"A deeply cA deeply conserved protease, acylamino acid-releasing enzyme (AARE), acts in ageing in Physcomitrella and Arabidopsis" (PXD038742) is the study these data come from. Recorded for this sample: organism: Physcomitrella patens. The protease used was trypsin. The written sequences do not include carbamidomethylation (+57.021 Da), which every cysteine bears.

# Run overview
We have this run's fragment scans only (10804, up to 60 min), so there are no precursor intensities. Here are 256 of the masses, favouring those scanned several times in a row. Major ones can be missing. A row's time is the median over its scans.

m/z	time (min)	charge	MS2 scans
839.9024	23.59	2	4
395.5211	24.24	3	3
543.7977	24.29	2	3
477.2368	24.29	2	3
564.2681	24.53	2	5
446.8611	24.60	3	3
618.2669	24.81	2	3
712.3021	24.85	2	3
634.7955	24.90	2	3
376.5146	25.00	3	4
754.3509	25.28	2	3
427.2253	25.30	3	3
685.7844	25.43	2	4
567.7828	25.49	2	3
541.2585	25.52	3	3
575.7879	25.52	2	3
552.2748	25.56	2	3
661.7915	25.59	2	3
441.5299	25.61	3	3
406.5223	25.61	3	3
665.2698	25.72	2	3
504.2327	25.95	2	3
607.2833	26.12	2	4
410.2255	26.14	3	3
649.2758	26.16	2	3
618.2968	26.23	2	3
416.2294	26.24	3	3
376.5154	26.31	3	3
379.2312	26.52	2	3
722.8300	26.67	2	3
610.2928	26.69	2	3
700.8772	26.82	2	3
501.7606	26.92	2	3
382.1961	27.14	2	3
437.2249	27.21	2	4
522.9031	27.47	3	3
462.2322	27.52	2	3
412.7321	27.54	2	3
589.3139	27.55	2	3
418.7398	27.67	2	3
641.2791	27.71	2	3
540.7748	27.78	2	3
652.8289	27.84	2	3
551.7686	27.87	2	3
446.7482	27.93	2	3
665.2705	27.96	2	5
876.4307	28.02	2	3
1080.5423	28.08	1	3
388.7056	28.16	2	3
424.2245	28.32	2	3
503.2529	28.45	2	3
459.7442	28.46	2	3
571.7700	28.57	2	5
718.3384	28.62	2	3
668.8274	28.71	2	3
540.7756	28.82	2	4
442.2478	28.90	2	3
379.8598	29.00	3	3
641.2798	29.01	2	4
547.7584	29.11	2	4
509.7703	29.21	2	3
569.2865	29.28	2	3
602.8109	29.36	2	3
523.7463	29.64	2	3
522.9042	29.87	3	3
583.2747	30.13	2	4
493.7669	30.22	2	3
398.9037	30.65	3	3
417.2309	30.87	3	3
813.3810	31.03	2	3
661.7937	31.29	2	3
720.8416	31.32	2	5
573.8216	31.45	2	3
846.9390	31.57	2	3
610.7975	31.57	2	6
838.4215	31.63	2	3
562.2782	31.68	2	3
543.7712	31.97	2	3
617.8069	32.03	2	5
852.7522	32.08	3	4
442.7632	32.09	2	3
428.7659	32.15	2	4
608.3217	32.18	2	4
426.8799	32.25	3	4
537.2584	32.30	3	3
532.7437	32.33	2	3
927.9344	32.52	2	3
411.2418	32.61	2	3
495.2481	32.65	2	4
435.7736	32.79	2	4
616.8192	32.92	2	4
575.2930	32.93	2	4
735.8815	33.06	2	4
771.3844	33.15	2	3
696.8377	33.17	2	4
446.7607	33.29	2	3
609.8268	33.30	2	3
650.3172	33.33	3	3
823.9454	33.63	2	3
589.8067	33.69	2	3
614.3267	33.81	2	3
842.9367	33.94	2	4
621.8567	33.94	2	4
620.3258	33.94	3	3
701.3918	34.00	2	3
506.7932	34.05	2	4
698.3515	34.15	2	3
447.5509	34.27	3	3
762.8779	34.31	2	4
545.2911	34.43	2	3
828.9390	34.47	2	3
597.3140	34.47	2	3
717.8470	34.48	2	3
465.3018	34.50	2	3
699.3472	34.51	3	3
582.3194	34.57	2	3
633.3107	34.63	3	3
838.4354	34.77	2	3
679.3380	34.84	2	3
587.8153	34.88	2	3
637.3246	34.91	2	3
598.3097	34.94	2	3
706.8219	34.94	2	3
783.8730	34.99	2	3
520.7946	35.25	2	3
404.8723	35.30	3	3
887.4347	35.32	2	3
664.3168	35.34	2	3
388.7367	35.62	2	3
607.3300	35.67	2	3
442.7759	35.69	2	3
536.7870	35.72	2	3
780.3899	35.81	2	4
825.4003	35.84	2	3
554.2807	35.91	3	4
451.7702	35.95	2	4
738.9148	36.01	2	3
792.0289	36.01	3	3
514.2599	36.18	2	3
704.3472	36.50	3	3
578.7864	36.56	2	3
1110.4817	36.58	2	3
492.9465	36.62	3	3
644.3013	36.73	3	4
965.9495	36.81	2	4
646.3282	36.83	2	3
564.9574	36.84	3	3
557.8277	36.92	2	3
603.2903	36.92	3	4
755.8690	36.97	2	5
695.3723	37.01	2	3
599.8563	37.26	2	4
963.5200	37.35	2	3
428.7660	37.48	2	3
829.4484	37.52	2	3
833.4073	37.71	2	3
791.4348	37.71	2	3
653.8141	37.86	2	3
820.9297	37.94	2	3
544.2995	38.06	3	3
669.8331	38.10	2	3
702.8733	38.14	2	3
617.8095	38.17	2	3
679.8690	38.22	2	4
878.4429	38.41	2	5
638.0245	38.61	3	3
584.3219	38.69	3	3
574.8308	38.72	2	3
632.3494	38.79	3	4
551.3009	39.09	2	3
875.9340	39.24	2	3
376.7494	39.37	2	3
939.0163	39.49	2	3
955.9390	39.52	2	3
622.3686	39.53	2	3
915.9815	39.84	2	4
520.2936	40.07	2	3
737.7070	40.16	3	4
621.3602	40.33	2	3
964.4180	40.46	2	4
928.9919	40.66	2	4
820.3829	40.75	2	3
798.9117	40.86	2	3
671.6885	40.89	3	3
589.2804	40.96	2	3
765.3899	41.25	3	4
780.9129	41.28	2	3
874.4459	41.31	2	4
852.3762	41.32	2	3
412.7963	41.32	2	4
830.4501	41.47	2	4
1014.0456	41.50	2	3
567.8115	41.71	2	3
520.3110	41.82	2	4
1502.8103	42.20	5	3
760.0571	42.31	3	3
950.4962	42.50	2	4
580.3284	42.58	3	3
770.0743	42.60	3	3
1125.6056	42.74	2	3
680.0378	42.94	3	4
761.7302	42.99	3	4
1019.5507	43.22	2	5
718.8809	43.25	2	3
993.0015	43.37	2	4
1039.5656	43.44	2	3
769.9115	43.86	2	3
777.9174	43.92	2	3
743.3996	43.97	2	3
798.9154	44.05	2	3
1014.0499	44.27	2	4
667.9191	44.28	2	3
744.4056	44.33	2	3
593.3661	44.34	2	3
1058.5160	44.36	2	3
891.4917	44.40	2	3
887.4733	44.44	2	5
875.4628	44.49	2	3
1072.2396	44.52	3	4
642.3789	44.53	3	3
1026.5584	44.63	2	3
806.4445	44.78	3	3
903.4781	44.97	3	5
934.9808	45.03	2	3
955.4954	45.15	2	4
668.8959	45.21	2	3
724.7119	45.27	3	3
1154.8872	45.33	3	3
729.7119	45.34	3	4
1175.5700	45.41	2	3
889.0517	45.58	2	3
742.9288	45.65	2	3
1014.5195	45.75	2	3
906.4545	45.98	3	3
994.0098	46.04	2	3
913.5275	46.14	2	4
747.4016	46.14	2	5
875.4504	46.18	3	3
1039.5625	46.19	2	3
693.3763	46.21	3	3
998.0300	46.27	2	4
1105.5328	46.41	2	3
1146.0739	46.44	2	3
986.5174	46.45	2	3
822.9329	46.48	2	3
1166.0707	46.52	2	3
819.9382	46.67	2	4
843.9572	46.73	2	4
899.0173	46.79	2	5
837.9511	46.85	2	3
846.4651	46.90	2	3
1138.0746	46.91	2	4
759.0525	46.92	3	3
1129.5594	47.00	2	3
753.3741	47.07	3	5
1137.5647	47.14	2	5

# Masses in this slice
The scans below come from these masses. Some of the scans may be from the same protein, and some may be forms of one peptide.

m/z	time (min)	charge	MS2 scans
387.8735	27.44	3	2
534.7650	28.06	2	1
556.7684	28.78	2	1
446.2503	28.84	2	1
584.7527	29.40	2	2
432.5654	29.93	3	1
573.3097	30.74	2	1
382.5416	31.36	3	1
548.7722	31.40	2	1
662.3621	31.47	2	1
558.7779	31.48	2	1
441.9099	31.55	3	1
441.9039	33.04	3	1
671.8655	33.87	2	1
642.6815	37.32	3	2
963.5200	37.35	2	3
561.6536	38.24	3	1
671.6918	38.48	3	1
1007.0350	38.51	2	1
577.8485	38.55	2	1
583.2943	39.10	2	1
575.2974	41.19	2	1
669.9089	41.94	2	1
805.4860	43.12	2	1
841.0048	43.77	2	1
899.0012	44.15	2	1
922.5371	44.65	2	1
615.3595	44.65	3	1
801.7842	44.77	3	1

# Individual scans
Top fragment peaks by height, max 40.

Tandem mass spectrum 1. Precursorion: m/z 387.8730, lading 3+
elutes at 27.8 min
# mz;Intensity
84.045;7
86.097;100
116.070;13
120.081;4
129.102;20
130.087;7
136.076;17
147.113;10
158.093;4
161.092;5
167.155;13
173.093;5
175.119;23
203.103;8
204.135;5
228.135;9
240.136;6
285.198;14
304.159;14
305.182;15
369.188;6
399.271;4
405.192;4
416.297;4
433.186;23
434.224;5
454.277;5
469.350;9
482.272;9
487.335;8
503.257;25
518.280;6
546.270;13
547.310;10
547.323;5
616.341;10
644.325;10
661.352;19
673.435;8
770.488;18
Ranking: {"RM[Oxidation]ELLAQER": "low, 50%", "RM[Oxidation]EILAQER": "low, 50%"}
The I/L forms fit the peaks equally well.
Peak annotations (top candidate): imm L/I = 86.10 | y4 = 503.26 | y1 = 175.12 | b3 = 433.19 | y2 = 304.16 | b4 = 546.27 | y5 = 616.34 | b4-CH4SO = 482.27 | imm E-H2O = 84.05 | b3-CH4SO = 369.19 | a3 = 405.19 | y1-NH3 = 158.09

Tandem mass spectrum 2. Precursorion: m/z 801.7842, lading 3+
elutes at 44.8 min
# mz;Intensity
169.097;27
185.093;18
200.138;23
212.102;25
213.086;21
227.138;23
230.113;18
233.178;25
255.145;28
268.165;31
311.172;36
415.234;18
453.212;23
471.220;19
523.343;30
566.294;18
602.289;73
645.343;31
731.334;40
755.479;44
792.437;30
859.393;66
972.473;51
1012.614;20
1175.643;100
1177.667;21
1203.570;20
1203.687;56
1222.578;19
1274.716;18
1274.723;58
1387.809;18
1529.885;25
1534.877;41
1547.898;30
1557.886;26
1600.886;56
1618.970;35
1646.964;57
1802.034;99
Ranking: {"SAQTTLPAVFLAPIRPDVVATVH": "high, 90%"}
Peak annotations: y17 = 1802.03 | y12 = 1274.72 | y11 = 1203.69 | y14 = 1534.88 | internal PAV = 268.17 | y2 = 255.15 | b5-H2O = 471.22 | internal PAVF = 415.23 | y13 = 1387.81

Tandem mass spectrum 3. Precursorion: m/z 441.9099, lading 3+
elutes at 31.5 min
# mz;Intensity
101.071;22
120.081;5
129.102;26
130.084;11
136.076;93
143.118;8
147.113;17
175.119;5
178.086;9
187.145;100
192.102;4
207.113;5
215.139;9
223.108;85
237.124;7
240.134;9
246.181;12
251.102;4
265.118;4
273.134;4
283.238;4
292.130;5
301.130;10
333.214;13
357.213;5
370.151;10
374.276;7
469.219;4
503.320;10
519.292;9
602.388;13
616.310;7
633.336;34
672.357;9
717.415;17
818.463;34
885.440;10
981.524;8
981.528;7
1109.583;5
Ranking: {"TLGAYTDVEKVK": "very high, 99%"}
Peak annotations: a2 = 187.15 | imm Y = 136.08 | y7 = 818.46 | y1-H2O = 129.10 | y6 = 717.42 | y1 = 147.11 | y5 = 602.39 | y2 = 246.18 | y1-NH3 = 130.08 | y4 = 503.32 | b2 = 215.14 | y8 = 981.52 | y3 = 374.28 | internal YT-CO = 237.12 | internal VEK = 357.21 | y10 = 1109.58 | internal GAY = 292.13 | internal YT = 265.12

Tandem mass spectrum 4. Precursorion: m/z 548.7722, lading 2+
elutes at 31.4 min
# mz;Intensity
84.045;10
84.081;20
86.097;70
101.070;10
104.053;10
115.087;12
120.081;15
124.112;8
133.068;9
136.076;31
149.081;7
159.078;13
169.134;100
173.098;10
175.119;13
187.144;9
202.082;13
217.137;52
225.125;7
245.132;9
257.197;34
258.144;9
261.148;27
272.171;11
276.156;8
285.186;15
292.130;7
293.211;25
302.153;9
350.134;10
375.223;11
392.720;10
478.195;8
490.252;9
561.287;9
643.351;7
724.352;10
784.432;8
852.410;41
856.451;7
Ranking: {"LMGAYADVEK": "very high, 99%"}
Peak annotations: imm L/I = 86.10 | a2 = 217.14 | y8 = 852.41 | imm Y = 136.08 | imm K-NH3 = 84.08 | y3 = 375.22 | imm M = 104.05 | y6 = 724.35 | imm E-H2O = 84.05 | internal YAD = 350.13 | b3 = 302.15 | b2 = 245.13 | y2-H2O = 258.14 | y5 = 561.29 | y4 = 490.25 | y2 = 276.16 | internal GAY = 292.13

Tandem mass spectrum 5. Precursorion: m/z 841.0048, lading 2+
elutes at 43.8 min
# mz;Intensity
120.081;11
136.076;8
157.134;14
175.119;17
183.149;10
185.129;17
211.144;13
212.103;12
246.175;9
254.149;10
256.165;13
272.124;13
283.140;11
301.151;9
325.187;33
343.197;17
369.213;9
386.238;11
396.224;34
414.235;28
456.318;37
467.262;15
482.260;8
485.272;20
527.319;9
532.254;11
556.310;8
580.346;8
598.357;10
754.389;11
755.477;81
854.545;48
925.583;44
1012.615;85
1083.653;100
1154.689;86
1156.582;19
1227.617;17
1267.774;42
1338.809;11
Ranking: {"AIASALAASAVPSLVLAR": "very high, 99%"}
Peak annotations: y11 = 1083.65 | y12 = 1154.69 | y10 = 1012.62 | y7 = 755.48 | y8 = 854.55 | y9 = 925.58 | y13 = 1267.77 | b5-H2O = 396.22 | b4-H2O = 325.19 | b5 = 414.24 | b4 = 343.20 | b2 = 185.13 | y1 = 175.12 | a2 = 157.13 | b3 = 256.17 | a5 = 386.24 | y14 = 1338.81 | b7 = 598.36 | b6 = 527.32 | internal AASA = 301.15 | b7-H2O = 580.35

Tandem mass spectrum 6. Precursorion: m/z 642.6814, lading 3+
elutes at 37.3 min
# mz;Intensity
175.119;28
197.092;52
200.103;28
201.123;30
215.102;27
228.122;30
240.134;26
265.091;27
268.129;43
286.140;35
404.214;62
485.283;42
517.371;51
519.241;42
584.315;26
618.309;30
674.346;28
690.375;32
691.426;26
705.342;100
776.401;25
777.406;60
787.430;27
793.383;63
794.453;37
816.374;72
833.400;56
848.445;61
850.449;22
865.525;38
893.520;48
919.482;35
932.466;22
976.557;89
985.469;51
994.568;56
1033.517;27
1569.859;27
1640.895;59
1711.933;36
Ranking: {"[Acetyl]-ATAAARPLVTVQSVDGAEK": "very high, 99%"}
Peak annotations: y7 = 705.34 | b10-H2O = 976.56 | y8-NH3 = 816.37 | y4 = 404.21 | y16 = 1640.90 | y8 = 833.40 | b10 = 994.57 | b2-H2O = 197.09 | b9 = 893.52 | b3-H2O = 268.13 | y5 = 519.24 | a9 = 865.53 | b8 = 794.45 | y17 = 1711.93 | b3 = 286.14 | y6 = 618.31 | internal VT = 201.12 | y10 = 1033.52 | y15 = 1569.86 | b2 = 215.10 | b6 = 584.32 | y9 = 932.47

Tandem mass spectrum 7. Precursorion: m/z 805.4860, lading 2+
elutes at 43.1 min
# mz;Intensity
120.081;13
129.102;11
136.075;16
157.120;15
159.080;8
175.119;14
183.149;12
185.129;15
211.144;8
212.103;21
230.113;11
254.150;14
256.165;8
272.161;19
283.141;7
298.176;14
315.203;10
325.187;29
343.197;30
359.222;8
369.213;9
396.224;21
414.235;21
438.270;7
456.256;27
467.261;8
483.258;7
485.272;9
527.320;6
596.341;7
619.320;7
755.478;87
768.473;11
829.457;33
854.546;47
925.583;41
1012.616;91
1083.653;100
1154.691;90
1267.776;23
Relative to scan 5, the neutral mass is about 71.04 Da lighter. Shared peaks include that scan's y1, y7, y8, y9, y10, y11, y12 and y13. Moved by the same mass: scan 5's b3 to 185.13 (b2 here), b4 to 272.16 (b3 here), b5 to 343.20 (b4 here), b7 to 527.32 (b6 here).
Ranking: {"IASALAASAVPSLVLAR": "very high, 99%"}
Peak annotations: y11 = 1083.65 | y10 = 1012.62 | y12 = 1154.69 | y7 = 755.48 | y8 = 854.55 | y9 = 925.58 | b4 = 343.20 | b4-H2O = 325.19 | y13 = 1267.78 | internal ASA-H2O = 212.10 | b3 = 272.16 | b2 = 185.13 | b3-H2O = 254.15 | y1 = 175.12 | internal PSL = 298.18 | internal ASA = 230.11 | a4 = 315.20 | internal ALA = 256.17 | b5-H2O = 438.27 | b6 = 527.32

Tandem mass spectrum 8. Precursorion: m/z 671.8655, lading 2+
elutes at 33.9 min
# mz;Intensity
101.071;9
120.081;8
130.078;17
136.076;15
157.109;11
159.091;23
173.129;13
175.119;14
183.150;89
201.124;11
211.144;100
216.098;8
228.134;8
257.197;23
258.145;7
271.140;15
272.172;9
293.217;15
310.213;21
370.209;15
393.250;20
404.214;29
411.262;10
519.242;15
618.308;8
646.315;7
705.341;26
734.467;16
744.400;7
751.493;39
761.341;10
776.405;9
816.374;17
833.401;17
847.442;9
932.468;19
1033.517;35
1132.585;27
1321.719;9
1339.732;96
Against scan 6, this peptide measures about 583.31 Da lighter. Recurring here: scan 6's y4, y5, y6, y7, y8, y9 and y10. Moved by the same mass: that scan's b8 to 211.14 (b2 here), b9 to 310.21 (b3 here), b10 to 411.26 (b4 here).
Ranking: {"PLVTVQSVDGAEK": "very high, 99%"}
Peak annotations: b2 = 211.14 | a2 = 183.15 | y10 = 1033.52 | y4 = 404.21 | y11 = 1132.59 | y7 = 705.34 | b3 = 310.21 | b4-H2O = 393.25 | y9 = 932.47 | y8-NH3 = 816.37 | y8 = 833.40 | y5 = 519.24 | internal VT-CO = 173.13 | internal VT = 201.12 | b4 = 411.26 | imm Q = 101.07 | internal VQ = 228.13 | y6 = 618.31 | internal QS = 216.10 | y2-H2O = 258.15

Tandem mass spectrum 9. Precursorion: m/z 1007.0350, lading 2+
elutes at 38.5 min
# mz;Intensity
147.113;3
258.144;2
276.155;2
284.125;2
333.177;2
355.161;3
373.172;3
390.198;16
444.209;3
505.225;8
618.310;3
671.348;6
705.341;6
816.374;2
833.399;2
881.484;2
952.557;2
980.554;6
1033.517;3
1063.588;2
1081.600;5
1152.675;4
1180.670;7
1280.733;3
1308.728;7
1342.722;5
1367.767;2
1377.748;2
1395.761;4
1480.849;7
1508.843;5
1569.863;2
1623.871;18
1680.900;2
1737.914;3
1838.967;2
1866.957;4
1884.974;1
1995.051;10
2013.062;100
Ranking: {"[Acetyl]-ASTAAARPLVTVQSIDGGEK": "very high, 99%"}
Peak annotations: precursor = 2013.06 | b16 = 1623.87 | y4 = 390.20 | y5 = 505.23 | b13 = 1308.73 | b12 = 1180.67 | a15 = 1480.85 | b7 = 671.35 | b10 = 980.55 | y7 = 705.34 | y13 = 1342.72 | b15 = 1508.84 | b11 = 1081.60 | b19 = 1866.96 | b14 = 1395.76 | a12 = 1152.68 | y10 = 1033.52 | b4-H2O = 355.16 | b5 = 444.21 | y1 = 147.11 | b18 = 1737.91 | b4 = 373.17 | a13 = 1280.73 | y6 = 618.31 | b17 = 1680.90 | y3 = 333.18 | a14 = 1367.77 | a10 = 952.56 | y8-NH3 = 816.37 | y8 = 833.40 | y2-H2O = 258.14 | b3-H2O = 284.13 | b11-H2O = 1063.59 | b14-H2O = 1377.75 | b9 = 881.48 | a19 = 1838.97 | y2 = 276.16 | y15 = 1569.86

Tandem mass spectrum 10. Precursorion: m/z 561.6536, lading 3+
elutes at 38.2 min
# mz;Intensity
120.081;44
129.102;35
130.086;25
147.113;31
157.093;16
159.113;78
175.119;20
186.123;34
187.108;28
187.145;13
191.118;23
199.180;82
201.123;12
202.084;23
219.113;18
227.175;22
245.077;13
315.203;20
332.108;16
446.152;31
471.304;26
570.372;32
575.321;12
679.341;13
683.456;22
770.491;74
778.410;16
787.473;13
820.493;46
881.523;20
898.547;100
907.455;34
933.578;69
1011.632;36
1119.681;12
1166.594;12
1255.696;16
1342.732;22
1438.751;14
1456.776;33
Ranking: {"IINSDEIQSIVRPAK": "very high, 99%"}
Peak annotations: y8 = 898.55 | a2 = 199.18 | y7 = 770.49 | y9 = 1011.63 | y1-H2O = 129.10 | y13 = 1456.78 | y5 = 570.37 | y1 = 147.11 | internal NSDE = 446.15 | y4 = 471.30 | y1-NH3 = 130.09 | internal NS = 202.08 | b2 = 227.18 | y6 = 683.46 | y12 = 1342.73 | y8-NH3 = 881.52 | y3 = 315.20 | internal SDE = 332.11 | y11 = 1255.70 | internal DE = 245.08 | y2-NH3 = 201.12

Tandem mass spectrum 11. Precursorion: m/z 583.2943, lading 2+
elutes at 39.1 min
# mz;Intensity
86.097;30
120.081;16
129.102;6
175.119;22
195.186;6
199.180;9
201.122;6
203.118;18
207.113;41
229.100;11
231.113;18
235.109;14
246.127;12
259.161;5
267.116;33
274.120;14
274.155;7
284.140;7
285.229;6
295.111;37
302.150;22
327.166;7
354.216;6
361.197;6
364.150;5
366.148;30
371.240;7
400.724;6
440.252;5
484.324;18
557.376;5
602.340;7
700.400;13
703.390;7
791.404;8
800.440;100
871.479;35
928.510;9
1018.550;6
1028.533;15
Ranking: {"M[Oxidation]FAPTQIWR": "very high, 99%"}
Peak annotations: y6 = 800.44 | b2 = 295.11 | y7 = 871.48 | a2 = 267.12 | b3 = 366.15 | imm L/I = 86.10 | b3-CH4SO = 302.15 | y1 = 175.12 | b2-CH4SO = 231.11 | imm F = 120.08 | internal PTQ = 327.17 | y4 = 602.34 | y5 = 703.39 | y6^2+ = 400.72 | y2 = 361.20 | y8 = 1018.55 | internal PTQI = 440.25
Looks chimeric with: SFEVTDLPVR, charge 2, m/z 581.81; its peaks: b2 = 235.11 | b3 = 364.15 | y3 = 371.24 | y4 = 484.32 | y6 = 700.40 | y8 = 928.51

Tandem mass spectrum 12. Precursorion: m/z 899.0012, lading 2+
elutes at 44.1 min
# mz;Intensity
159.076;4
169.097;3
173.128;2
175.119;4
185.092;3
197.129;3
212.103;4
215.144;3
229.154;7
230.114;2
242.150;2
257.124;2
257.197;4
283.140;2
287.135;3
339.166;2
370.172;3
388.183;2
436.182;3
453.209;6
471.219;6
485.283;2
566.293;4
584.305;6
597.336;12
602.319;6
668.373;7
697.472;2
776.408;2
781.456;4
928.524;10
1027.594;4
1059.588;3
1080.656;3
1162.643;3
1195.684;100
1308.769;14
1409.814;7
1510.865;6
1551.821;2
Against scan 2, the neutral mass is about 606.34 Da lighter. Shifted by that mass: that scan's y11 to 597.34 (y5 here), y12 to 668.37 (y6 here), y13 to 781.46 (y7 here), y14 to 928.52 (y8 here), y17 to 1195.68 (y11 here).
Ranking: {"SAQTTLPAVFLAPIRPD": "very high, 99%"}
Peak annotations: y11 = 1195.68 | y12 = 1308.77 | y5 = 597.34 | y8 = 928.52 | y6 = 668.37 | y13 = 1409.81 | y14 = 1510.87 | b5-H2O = 471.22 | b6-H2O = 584.31 | b6 = 602.32 | y9 = 1027.59 | internal QT-H2O = 212.10 | b2 = 159.08 | y7 = 781.46 | b4-H2O = 370.17 | internal PA = 169.10 | b3 = 287.14 | b4 = 388.18 | internal QT = 230.11

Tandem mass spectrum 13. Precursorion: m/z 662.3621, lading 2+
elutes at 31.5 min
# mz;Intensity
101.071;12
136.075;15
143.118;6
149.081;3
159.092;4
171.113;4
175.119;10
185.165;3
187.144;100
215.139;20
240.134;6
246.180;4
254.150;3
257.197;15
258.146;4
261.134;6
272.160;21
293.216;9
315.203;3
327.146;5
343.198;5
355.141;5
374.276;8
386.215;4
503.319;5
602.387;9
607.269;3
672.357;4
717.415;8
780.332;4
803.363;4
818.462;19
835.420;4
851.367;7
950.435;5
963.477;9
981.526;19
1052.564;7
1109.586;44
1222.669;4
Same neutral mass as scan 3, in a different charge state and at about the same time. Recurring here: that scan's y2, y3, y4, y5, y6, y7, y8 and y10.
Ranking: {"TLGAYTDVEKVK": "very high, 99%"}
Peak annotations: a2 = 187.14 | y10 = 1109.59 | b3 = 272.16 | b2 = 215.14 | y7 = 818.46 | y8 = 981.53 | imm Y = 136.08 | y5 = 602.39 | y6 = 717.42 | y3 = 374.28 | y9 = 1052.56 | internal EK-H2O = 240.13 | internal LG-CO = 143.12 | y4 = 503.32 | b4 = 343.20 | y2 = 246.18 | internal EK = 258.15 | internal LG = 171.11 | y11 = 1222.67 | a4 = 315.20 | b3-H2O = 254.15

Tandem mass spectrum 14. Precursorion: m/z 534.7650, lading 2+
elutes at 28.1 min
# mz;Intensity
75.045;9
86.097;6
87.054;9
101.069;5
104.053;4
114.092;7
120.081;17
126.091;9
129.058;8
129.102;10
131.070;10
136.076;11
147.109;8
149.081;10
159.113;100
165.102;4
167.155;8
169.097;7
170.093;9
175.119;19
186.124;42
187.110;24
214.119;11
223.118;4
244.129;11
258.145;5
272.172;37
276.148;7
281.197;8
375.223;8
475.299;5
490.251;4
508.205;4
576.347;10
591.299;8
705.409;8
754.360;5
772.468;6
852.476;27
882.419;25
Ranking: {"SVGAYTDVEK": "very high, 99%"}
Peak annotations: a2 = 159.11 | y8 = 882.42 | b2 = 187.11 | imm Y = 136.08 | b3 = 244.13 | y1-H2O = 129.10 | y5 = 591.30 | y3 = 375.22 | b2-H2O = 169.10 | y6 = 754.36 | y2-H2O = 258.15 | y4 = 490.25

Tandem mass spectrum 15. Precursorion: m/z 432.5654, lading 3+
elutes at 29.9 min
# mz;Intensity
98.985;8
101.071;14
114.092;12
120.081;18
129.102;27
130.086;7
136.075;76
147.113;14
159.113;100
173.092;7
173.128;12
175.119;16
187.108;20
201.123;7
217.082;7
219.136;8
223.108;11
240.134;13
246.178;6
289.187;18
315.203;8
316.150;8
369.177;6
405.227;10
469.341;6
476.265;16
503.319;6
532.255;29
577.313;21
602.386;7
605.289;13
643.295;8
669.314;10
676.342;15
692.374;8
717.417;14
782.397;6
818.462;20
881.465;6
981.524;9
Relative to scan 14, this peptide measures about 227.16 Da heavier. The peaks in common include that scan's b2. Shifted by that mass: that scan's y3 to 602.39 (y5 here), y4 to 717.42 (y6 here), y5 to 818.46 (y7 here), y6 to 981.52 (y8 here).
Ranking: {"SVGAYTDVEKVK": "very high, 99%"}
Peak annotations: a2 = 159.11 | imm Y = 136.08 | y1-H2O = 129.10 | y7 = 818.46 | b2 = 187.11 | y6 = 717.42 | y1 = 147.11 | y8 = 981.52 | internal TDV = 316.15 | y1-NH3 = 130.09 | y5 = 602.39 | internal TD = 217.08 | y4 = 503.32

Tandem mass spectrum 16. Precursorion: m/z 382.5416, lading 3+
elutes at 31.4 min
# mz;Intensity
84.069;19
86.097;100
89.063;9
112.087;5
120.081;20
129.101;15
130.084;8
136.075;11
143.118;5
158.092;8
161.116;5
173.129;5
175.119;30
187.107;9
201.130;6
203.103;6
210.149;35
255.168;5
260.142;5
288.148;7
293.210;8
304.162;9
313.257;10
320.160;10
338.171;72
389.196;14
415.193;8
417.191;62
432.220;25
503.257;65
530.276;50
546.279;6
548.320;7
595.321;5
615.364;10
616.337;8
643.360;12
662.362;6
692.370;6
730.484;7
Ranking: {"RMELLAQER": "low, 50%", "RMEILAQER": "low, 50%"}
The I/L forms fit the peaks equally well.
Peak annotations (top candidate): imm L/I = 86.10 | y4 = 503.26 | b3 = 417.19 | b4 = 530.28 | y1 = 175.12 | y3 = 432.22 | a3 = 389.20 | b5 = 643.36 | a5 = 615.36 | y2 = 304.16 | y1-NH3 = 158.09 | y3-NH3 = 415.19 | y5 = 616.34 | b2 = 288.15 | imm R-NH3 = 112.09

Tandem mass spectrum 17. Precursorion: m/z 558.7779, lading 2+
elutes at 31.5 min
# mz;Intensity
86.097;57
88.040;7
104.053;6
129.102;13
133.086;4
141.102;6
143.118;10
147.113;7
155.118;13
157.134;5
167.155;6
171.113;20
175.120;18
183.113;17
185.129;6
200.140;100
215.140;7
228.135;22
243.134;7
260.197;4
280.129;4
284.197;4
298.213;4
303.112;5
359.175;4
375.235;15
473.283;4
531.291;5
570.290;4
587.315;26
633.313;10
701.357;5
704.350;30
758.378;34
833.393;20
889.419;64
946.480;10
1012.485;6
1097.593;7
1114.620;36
Ranking: {"NIMGNPDLSR": "very high, 99%"}
Peak annotations: a2 = 200.14 | y8 = 889.42 | imm L/I = 86.10 | y7 = 758.38 | y5 = 587.32 | b2 = 228.14 | y1 = 175.12 | y3 = 375.24 | imm D = 88.04 | imm M = 104.05 | internal MGN = 303.11 | y6 = 701.36 | b3 = 359.18 | y5-NH3 = 570.29
Looks chimeric with: VALEACVQAR, charge 2, m/z 558.80; its peaks: b2 = 171.11 | b3 = 284.20 | y4 = 473.28 | y5 = 633.31 | y6 = 704.35 | y7 = 833.39 | y8 = 946.48

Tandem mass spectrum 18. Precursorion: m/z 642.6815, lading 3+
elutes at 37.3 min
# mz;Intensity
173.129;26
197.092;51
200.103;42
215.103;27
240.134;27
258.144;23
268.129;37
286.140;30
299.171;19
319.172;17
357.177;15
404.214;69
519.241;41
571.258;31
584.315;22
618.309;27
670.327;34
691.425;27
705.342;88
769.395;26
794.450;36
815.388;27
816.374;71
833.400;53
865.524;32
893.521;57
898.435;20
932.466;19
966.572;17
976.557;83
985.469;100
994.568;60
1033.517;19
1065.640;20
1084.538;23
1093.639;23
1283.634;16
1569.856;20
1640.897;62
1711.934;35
Same precursor as scan 6 and at about the same time. Shared peaks include scan 6's y6, y7, y8, y9, y10, y15, y16 and y17.
Ranking: {"[Acetyl]-ATAAARPLVTVQSVDGAEK": "very high, 99%"}
Peak annotations: y7 = 705.34 | b10-H2O = 976.56 | y8-NH3 = 816.37 | y4 = 404.21 | y16 = 1640.90 | b10 = 994.57 | b9 = 893.52 | y8 = 833.40 | b2-H2O = 197.09 | y5 = 519.24 | b3-H2O = 268.13 | b8 = 794.45 | y17 = 1711.93 | a9 = 865.52 | b3 = 286.14 | b2 = 215.10 | y8-H2O = 815.39 | y6 = 618.31 | b11 = 1093.64 | a3 = 258.14 | b6 = 584.32 | y15 = 1569.86 | a11 = 1065.64 | y9 = 932.47 | y10 = 1033.52 | a10 = 966.57 | b4 = 357.18

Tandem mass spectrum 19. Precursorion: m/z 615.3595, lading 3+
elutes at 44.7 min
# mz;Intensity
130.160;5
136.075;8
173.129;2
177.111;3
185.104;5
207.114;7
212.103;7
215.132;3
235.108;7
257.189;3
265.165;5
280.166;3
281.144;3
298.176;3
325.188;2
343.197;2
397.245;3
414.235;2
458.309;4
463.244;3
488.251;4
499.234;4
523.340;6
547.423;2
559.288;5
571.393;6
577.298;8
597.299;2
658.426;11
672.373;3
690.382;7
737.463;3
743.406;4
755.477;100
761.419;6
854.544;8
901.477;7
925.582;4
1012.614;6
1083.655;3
Relative to scan 5, this peptide measures about 163.06 Da heavier. Recurring here: that scan's y7, y8, y9, y10 and y11. Moved by the same mass: that scan's b5 to 577.30 (b6 here), b6 to 690.38 (b7 here), b7 to 761.42 (b8 here).
Ranking: {"YAIASALAASAVPSLVLAR": "very high, 99%"}
Peak annotations: y7 = 755.48 | y6 = 658.43 | b6 = 577.30 | imm Y = 136.08 | y8 = 854.54 | b7 = 690.38 | a2 = 207.11 | b10-H2O = 901.48 | b2 = 235.11 | y5 = 571.39 | y10 = 1012.61 | b8 = 761.42 | b6-H2O = 559.29 | y9 = 925.58 | y4 = 458.31 | b8-H2O = 743.41 | b5-H2O = 488.25 | internal VPSL = 397.25 | internal PSL = 298.18 | y7-H2O = 737.46 | y11 = 1083.66 | b7-H2O = 672.37 | internal PSL-H2O = 280.17 | internal AIAS = 343.20

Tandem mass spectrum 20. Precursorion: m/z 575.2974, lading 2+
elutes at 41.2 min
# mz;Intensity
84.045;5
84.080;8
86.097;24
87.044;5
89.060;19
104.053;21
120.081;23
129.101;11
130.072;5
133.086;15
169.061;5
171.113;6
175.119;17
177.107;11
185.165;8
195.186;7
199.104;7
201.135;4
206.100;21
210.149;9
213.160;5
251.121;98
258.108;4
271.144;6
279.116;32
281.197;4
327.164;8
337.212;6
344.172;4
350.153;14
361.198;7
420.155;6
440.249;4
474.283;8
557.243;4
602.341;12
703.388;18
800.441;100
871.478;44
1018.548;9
Compared with scan 11, the neutral mass is about 15.99 Da lighter. Recurring here: scan 11's y1, y2, y4, y5, y6, y7 and y8. Moved by the same mass: scan 11's b2 to 279.12, b3 to 350.15.
Ranking: {"MFAPTQIWR": "very high, 99%"}
Peak annotations: y6 = 800.44 | a2 = 251.12 | y7 = 871.48 | b2 = 279.12 | imm L/I = 86.10 | imm F = 120.08 | imm M = 104.05 | y5 = 703.39 | y1 = 175.12 | b3 = 350.15 | y4 = 602.34 | y8 = 1018.55 | y3 = 474.28 | internal PTQ = 327.16 | y2 = 361.20 | imm Q-NH3 = 84.05 | internal PTQI = 440.25 | y2-NH3 = 344.17

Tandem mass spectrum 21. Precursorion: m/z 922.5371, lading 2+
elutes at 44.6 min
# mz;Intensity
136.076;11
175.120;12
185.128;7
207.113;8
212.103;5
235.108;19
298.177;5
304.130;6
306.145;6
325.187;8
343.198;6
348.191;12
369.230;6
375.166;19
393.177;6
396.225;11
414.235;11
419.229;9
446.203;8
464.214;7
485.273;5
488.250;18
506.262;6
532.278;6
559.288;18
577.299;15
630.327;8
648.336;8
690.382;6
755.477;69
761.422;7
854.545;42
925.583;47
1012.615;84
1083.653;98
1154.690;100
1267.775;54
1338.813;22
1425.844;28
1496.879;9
Same neutral mass as scan 19, at another charge and at about the same time. Recurring here: that scan's b6, b7, b8, y7, y8, y9, y10 and y11.
Ranking: {"YAIASALAASAVPSLVLAR": "very high, 99%"}
Peak annotations: y12 = 1154.69 | y11 = 1083.65 | y10 = 1012.62 | y7 = 755.48 | y13 = 1267.78 | y9 = 925.58 | y8 = 854.55 | y15 = 1425.84 | y14 = 1338.81 | b2 = 235.11 | b6-H2O = 559.29 | b5-H2O = 488.25 | b6 = 577.30 | b3 = 348.19 | y1 = 175.12 | imm Y = 136.08 | y16 = 1496.88 | b4 = 419.23 | a2 = 207.11 | b8 = 761.42 | internal AI = 185.13 | internal AIAS = 343.20 | b7 = 690.38 | b5 = 506.26 | internal PSL = 298.18

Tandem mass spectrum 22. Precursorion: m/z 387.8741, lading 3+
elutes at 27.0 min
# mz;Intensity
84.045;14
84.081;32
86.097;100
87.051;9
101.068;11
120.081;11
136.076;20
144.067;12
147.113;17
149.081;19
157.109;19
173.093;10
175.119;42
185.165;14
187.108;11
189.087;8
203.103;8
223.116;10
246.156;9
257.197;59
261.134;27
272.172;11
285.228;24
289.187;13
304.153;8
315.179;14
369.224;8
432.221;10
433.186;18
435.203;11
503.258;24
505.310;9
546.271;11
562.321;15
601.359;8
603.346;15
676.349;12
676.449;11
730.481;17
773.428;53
Ranking: {"RM[Oxidation]ELLAQER": "low, 50%", "RM[Oxidation]EILAQER": "low, 50%"}
The I/L forms fit the peaks equally well.
Peak annotations (top candidate): imm L/I = 86.10 | y1 = 175.12 | y4 = 503.26 | y1-H2O = 157.11 | b3 = 433.19 | imm E-H2O = 84.05 | b4 = 546.27 | y3 = 432.22

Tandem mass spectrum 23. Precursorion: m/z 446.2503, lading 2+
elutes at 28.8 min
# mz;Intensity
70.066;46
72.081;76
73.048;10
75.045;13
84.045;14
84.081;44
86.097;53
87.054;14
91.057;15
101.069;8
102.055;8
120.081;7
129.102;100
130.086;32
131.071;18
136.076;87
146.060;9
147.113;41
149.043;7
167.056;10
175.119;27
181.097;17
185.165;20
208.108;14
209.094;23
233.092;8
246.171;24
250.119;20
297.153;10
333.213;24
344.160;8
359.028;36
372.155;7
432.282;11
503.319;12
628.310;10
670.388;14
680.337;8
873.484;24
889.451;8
Ranking: {"QPYAVSVK": "high, 90%"}
Peak annotations: y1-H2O = 129.10 | imm Y = 136.08 | imm V = 72.08 | imm P = 70.07 | imm K-NH3 = 84.08 | y1 = 147.11 | y1-NH3 = 130.09 | y3 = 333.21 | b2-NH3 = 209.09 | b2-H2O = 208.11 | imm Q-NH3 = 84.05 | y5 = 503.32 | y4 = 432.28 | b6-H2O = 628.31 | a1 = 101.07 | b3-NH3 = 372.16

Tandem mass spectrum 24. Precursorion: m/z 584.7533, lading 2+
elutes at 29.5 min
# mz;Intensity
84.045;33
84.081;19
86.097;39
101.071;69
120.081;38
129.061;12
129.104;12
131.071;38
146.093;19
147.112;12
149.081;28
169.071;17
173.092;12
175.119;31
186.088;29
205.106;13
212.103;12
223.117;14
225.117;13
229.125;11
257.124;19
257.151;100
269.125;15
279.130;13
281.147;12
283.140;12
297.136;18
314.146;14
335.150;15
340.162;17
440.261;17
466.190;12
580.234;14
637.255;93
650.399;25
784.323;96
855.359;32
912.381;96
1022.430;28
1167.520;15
Ranking: {"AGQGAFGNMCR": "very high, 99%"}
Peak annotations: y6 = 784.32 | y8 = 912.38 | y5 = 637.26 | a2 = 101.07 | imm F = 120.08 | imm Q-NH3 = 84.05 | y7 = 855.36 | y1 = 175.12 | internal GQ = 186.09 | b3 = 257.12 | y2 = 335.15 | y4 = 580.23 | b4 = 314.15 | y3 = 466.19

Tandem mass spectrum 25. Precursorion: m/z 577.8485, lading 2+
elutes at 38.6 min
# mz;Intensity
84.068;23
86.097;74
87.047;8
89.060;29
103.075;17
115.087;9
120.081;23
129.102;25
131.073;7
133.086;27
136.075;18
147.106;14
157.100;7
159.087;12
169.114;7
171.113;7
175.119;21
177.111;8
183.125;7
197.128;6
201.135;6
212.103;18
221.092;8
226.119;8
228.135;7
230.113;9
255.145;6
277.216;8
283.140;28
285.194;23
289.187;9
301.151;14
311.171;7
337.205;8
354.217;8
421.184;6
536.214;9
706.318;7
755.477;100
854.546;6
Against scan 7, this peptide measures about 455.28 Da lighter. Recurring here: that scan's y1, y7 and y8.
Ranking: {"AASAVPSLVLAR": "high, 85%"}
Peak annotations: y7 = 755.48 | imm L/I = 86.10 | b4-H2O = 283.14 | y1 = 175.12 | b3-H2O = 212.10 | b4 = 301.15 | a2 = 115.09 | b3 = 230.11 | internal AV = 171.11 | y8 = 854.55 | internal VP = 197.13

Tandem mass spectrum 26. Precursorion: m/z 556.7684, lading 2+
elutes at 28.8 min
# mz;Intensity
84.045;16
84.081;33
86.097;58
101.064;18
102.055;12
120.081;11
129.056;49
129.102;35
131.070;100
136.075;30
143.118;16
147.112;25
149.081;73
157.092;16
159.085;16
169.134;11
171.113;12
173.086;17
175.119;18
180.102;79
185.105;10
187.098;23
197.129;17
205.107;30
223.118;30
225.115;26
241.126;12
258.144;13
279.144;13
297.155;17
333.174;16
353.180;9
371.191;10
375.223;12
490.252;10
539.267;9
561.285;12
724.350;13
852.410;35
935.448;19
Compared with scan 4, the neutral mass is about 15.99 Da heavier. Shared peaks include scan 4's y3, y4, y5, y6 and y8.
Ranking: {"LM[Oxidation]GAYADVEK": "very high, 99%"}
Peak annotations: imm L/I = 86.10 | y1-H2O = 129.10 | y8 = 852.41 | imm K-NH3 = 84.08 | imm Y = 136.08 | y1 = 147.11 | y9-CH4SO = 935.45 | b2-CH4SO = 197.13 | imm E-H2O = 84.05 | y2-H2O = 258.14 | y6 = 724.35 | imm E = 102.06 | y3 = 375.22 | y5 = 561.29 | y4 = 490.25

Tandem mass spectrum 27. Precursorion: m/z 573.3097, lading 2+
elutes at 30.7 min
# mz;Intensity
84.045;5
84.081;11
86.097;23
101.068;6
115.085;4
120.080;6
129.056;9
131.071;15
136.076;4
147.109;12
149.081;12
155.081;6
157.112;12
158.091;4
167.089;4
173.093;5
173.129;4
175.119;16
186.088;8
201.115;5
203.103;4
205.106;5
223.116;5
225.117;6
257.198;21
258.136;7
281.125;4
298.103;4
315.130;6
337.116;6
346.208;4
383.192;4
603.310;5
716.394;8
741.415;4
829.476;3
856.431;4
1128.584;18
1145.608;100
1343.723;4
Ranking: {"RMELLAQER": "very low, 30%", "RMEILAQER": "very low, 30%"}
The I/L forms fit the peaks equally well.
Peak annotations (top candidate): precursor = 1145.61 | imm L/I = 86.10 | y1 = 175.12 | imm E-H2O = 84.05 | y1-NH3 = 158.09

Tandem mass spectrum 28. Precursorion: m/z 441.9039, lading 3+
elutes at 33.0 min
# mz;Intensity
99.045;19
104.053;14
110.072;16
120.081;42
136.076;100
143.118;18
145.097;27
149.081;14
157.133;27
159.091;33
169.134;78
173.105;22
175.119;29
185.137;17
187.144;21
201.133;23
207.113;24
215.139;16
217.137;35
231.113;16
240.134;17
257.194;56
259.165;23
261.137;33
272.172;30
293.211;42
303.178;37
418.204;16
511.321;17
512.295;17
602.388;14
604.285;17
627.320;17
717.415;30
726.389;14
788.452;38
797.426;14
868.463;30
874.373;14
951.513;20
Relative to scan 4, the neutral mass is about 227.16 Da heavier. Shifted by that mass: that scan's y3 to 602.39 (y5 here), y4 to 717.42 (y6 here), y5 to 788.45 (y7 here), y6 to 951.51 (y8 here).
Ranking: {"LMGAYADVEKVK": "high, 90%"}
Peak annotations: imm Y = 136.08 | y7 = 788.45 | a2 = 217.14 | y6 = 717.42 | y8 = 951.51 | y5 = 602.39 | imm M = 104.05

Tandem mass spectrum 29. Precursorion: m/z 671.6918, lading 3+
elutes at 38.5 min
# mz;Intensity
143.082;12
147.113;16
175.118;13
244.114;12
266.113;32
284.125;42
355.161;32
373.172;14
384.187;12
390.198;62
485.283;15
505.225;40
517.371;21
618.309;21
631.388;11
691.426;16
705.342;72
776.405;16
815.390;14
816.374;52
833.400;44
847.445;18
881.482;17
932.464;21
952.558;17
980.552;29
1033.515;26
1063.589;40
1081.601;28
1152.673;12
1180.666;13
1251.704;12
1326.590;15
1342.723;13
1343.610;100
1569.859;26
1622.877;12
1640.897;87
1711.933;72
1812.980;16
The same neutral mass as scan 9, in a different charge state and at about the same time. The peaks in common include scan 9's y4, y5, y6, y7, y8, y10, y13 and y15.
Ranking: {"[Acetyl]-ASTAAARPLVTVQSIDGGEK": "very high, 99%"}
Peak annotations: y16 = 1640.90 | y17 = 1711.93 | y7 = 705.34 | y4 = 390.20 | y8-NH3 = 816.37 | y8 = 833.40 | b3-H2O = 284.13 | y5 = 505.23 | b11-H2O = 1063.59 | b4-H2O = 355.16 | b10 = 980.55 | b11 = 1081.60 | y10 = 1033.52 | y15 = 1569.86 | y9 = 932.46 | y6 = 618.31 | a10 = 952.56 | b9 = 881.48 | y1 = 147.11 | y18 = 1812.98 | b4 = 373.17 | y8-H2O = 815.39 | b12 = 1180.67 | y13 = 1342.72 | y16-H2O = 1622.88 | internal AA = 143.08 | y5-H2O^2+ = 244.11 | a12 = 1152.67

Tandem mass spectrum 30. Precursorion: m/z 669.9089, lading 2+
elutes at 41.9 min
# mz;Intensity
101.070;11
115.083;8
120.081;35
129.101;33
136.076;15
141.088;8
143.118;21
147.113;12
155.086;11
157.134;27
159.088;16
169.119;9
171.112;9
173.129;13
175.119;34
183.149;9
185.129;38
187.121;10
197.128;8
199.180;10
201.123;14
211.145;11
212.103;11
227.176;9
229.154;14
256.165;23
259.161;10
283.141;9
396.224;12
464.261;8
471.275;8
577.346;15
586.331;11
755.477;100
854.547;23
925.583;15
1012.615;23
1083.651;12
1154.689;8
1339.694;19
Against scan 25, the neutral mass is about 184.12 Da heavier. Shared peaks include that scan's y1, y7 and y8.
Ranking: {"ALAASAVPSLVLAR": "very high, 99%"}
Peak annotations: y7 = 755.48 | b2 = 185.13 | y1 = 175.12 | a2 = 157.13 | y10 = 1012.62 | b3 = 256.17 | y8 = 854.55 | internal AV-CO = 143.12 | y9 = 925.58 | internal SL = 201.12 | internal SL-CO = 173.13 | b5-H2O = 396.22 | y11 = 1083.65 | internal AV = 171.11 | y12 = 1154.69 | internal VP = 197.13

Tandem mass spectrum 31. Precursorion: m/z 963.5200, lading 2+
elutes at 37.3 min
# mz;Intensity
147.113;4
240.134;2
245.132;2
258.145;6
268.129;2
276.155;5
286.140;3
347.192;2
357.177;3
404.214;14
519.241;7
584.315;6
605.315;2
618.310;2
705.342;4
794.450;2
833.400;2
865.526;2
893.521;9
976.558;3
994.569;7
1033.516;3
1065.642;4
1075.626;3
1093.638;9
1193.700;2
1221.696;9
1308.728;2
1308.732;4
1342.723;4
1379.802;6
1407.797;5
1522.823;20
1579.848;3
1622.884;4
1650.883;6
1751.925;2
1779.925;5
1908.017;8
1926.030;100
The same neutral mass as scan 18, in a different charge state and at about the same time. Shared peaks include scan 18's b10, b11, y4, y5, y6, y7, y8 and y10.
Ranking: {"[Acetyl]-ATAAARPLVTVQSVDGAEK": "very high, 99%"}
Peak annotations: precursor = 1926.03 | b15 = 1522.82 | y4 = 404.21 | b9 = 893.52 | b11 = 1093.64 | b12 = 1221.70 | y5 = 519.24 | b10 = 994.57 | a14 = 1379.80 | b6 = 584.32 | a3 = 258.15 | b17 = 1650.88 | b14 = 1407.80 | b18 = 1779.93 | y2 = 276.16 | y7 = 705.34 | y13 = 1342.72 | y16-H2O = 1622.88 | y1 = 147.11 | a11 = 1065.64 | b10-H2O = 976.56 | b11-H2O = 1075.63 | b16 = 1579.85 | b4 = 357.18 | b3 = 286.14 | y10 = 1033.52 | y3 = 347.19 | a9 = 865.53 | a18 = 1751.93 | a12 = 1193.70 | b8 = 794.45 | y6 = 618.31 | b3-H2O = 268.13 | y8 = 833.40 | b13 = 1308.73

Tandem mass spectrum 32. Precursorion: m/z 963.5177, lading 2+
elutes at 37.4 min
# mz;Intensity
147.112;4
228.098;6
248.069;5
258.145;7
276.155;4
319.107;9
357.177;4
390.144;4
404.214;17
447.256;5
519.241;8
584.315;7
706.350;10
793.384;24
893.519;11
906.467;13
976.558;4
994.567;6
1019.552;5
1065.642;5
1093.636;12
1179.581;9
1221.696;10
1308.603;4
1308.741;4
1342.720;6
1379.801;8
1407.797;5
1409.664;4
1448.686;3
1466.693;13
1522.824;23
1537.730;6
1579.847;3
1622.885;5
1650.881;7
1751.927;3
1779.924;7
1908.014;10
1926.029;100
Same neutral mass as scan 6, at another charge and at about the same time. Shared peaks include scan 6's b6, b9, b10, y4 and y5.
Ranking: {"[Acetyl]-ATAAARPLVTVQSVDGAEK": "very high, 99%"}
Peak annotations: precursor = 1926.03 | b15 = 1522.82 | y4 = 404.21 | b11 = 1093.64 | b9 = 893.52 | b12 = 1221.70 | y5 = 519.24 | a14 = 1379.80 | b6 = 584.32 | b17 = 1650.88 | b18 = 1779.92 | a3 = 258.15 | b10 = 994.57 | y13 = 1342.72 | b14 = 1407.80 | y16-H2O = 1622.89 | a11 = 1065.64 | y1 = 147.11 | b10-H2O = 976.56 | b4 = 357.18 | y2 = 276.16 | b16 = 1579.85 | a18 = 1751.93

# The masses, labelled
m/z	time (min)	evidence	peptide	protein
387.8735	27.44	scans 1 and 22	RM[Oxidation]ELLAQER (I or L uncertain)	a variant or close relative of Large ribosomal subunit protein uL4 C-terminal domain-containing protein (A9RI50)
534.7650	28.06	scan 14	SVGAYTDVEK	a variant or close relative of Large ribosomal subunit protein uL4 C-terminal domain-containing protein (A9RI50)
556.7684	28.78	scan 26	LM[Oxidation]GAYADVEK	a variant or close relative of Large ribosomal subunit protein uL4 C-terminal domain-containing protein (A9RI50)
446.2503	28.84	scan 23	QPYAVSVK	a variant or close relative of Large ribosomal subunit protein uL4 C-terminal domain-containing protein (A9RI50)
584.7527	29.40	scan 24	AGQGAFGNMCR	Large ribosomal subunit protein uL4 C-terminal domain-containing protein (A9RI50)
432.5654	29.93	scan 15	SVGAYTDVEKVK	a variant or close relative of Large ribosomal subunit protein uL4 C-terminal domain-containing protein (A9RI50)
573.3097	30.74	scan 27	RMELLAQER (only a guess)	a variant or close relative of Large ribosomal subunit protein uL4 C-terminal domain-containing protein (A9RI50), if the peptide is right
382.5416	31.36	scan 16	RMELLAQER (I or L uncertain)	a variant or close relative of Large ribosomal subunit protein uL4 C-terminal domain-containing protein (A9RI50)
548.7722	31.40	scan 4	LMGAYADVEK	a variant or close relative of Large ribosomal subunit protein uL4 C-terminal domain-containing protein (A9RI50)
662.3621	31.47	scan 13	TLGAYTDVEKVK	Large ribosomal subunit protein uL4 C-terminal domain-containing protein (A9RI50)
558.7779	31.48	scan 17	NIMGNPDLSR	a variant or close relative of Large ribosomal subunit protein uL4 C-terminal domain-containing protein (A9RI50)
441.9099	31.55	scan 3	TLGAYTDVEKVK	Large ribosomal subunit protein uL4 C-terminal domain-containing protein (A9RI50)
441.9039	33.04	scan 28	LMGAYADVEKVK	a variant or close relative of Large ribosomal subunit protein uL4 C-terminal domain-containing protein (A9RI50)
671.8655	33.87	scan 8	PLVTVQSVDGAEK	Large ribosomal subunit protein uL4 C-terminal domain-containing protein (A9RI50)
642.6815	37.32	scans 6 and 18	[Acetyl]-ATAAARPLVTVQSVDGAEK	Large ribosomal subunit protein uL4 C-terminal domain-containing protein (A9RI50)
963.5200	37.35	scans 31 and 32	[Acetyl]-ATAAARPLVTVQSVDGAEK	Large ribosomal subunit protein uL4 C-terminal domain-containing protein (A9RI50)
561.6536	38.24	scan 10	IINSDEIQSIVRPAK	a variant or close relative of Large ribosomal subunit protein uL4 C-terminal domain-containing protein (A9RI50)
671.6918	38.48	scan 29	[Acetyl]-ASTAAARPLVTVQSIDGGEK	a variant or close relative of Large ribosomal subunit protein uL4 C-terminal domain-containing protein (A9RI50)
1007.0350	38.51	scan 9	[Acetyl]-ASTAAARPLVTVQSIDGGEK	a variant or close relative of Large ribosomal subunit protein uL4 C-terminal domain-containing protein (A9RI50)
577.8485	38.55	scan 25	AASAVPSLVLAR	Large ribosomal subunit protein uL4 C-terminal domain-containing protein (A9RI50)
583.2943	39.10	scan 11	M[Oxidation]FAPTQIWR	Large ribosomal subunit protein uL4 C-terminal domain-containing protein (A9RI50)
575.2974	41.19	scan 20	MFAPTQIWR	Large ribosomal subunit protein uL4 C-terminal domain-containing protein (A9RI50)
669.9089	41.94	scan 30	ALAASAVPSLVLAR	Large ribosomal subunit protein uL4 C-terminal domain-containing protein (A9RI50)
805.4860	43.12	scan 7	IASALAASAVPSLVLAR	Large ribosomal subunit protein uL4 C-terminal domain-containing protein (A9RI50)
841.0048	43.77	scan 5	AIASALAASAVPSLVLAR	Large ribosomal subunit protein uL4 C-terminal domain-containing protein (A9RI50)
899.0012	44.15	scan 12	SAQTTLPAVFLAPIRPD	Large ribosomal subunit protein uL4 C-terminal domain-containing protein (A9RI50)
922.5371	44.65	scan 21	YAIASALAASAVPSLVLAR	Large ribosomal subunit protein uL4 C-terminal domain-containing protein (A9RI50)
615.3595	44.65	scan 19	YAIASALAASAVPSLVLAR	Large ribosomal subunit protein uL4 C-terminal domain-containing protein (A9RI50)
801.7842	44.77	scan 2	SAQTTLPAVFLAPIRPDVVATVH	Large ribosomal subunit protein uL4 C-terminal domain-containing protein (A9RI50)

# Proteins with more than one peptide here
- Scans 1, 2, 3, 4, 5, 6, 7, 8, 9, 10, 11, 12, 13, 14, 15, 16, 17, 18, 19, 20, 21, 22, 23, 24, 25, 26, 28, 29, 30, 31 and 32: 21 peptides of Large ribosomal subunit protein uL4 C-terminal domain-containing protein (LOC112275957, A9RI50, Physcomitrium patens) or of its close relatives. Scan 27 may belong here too.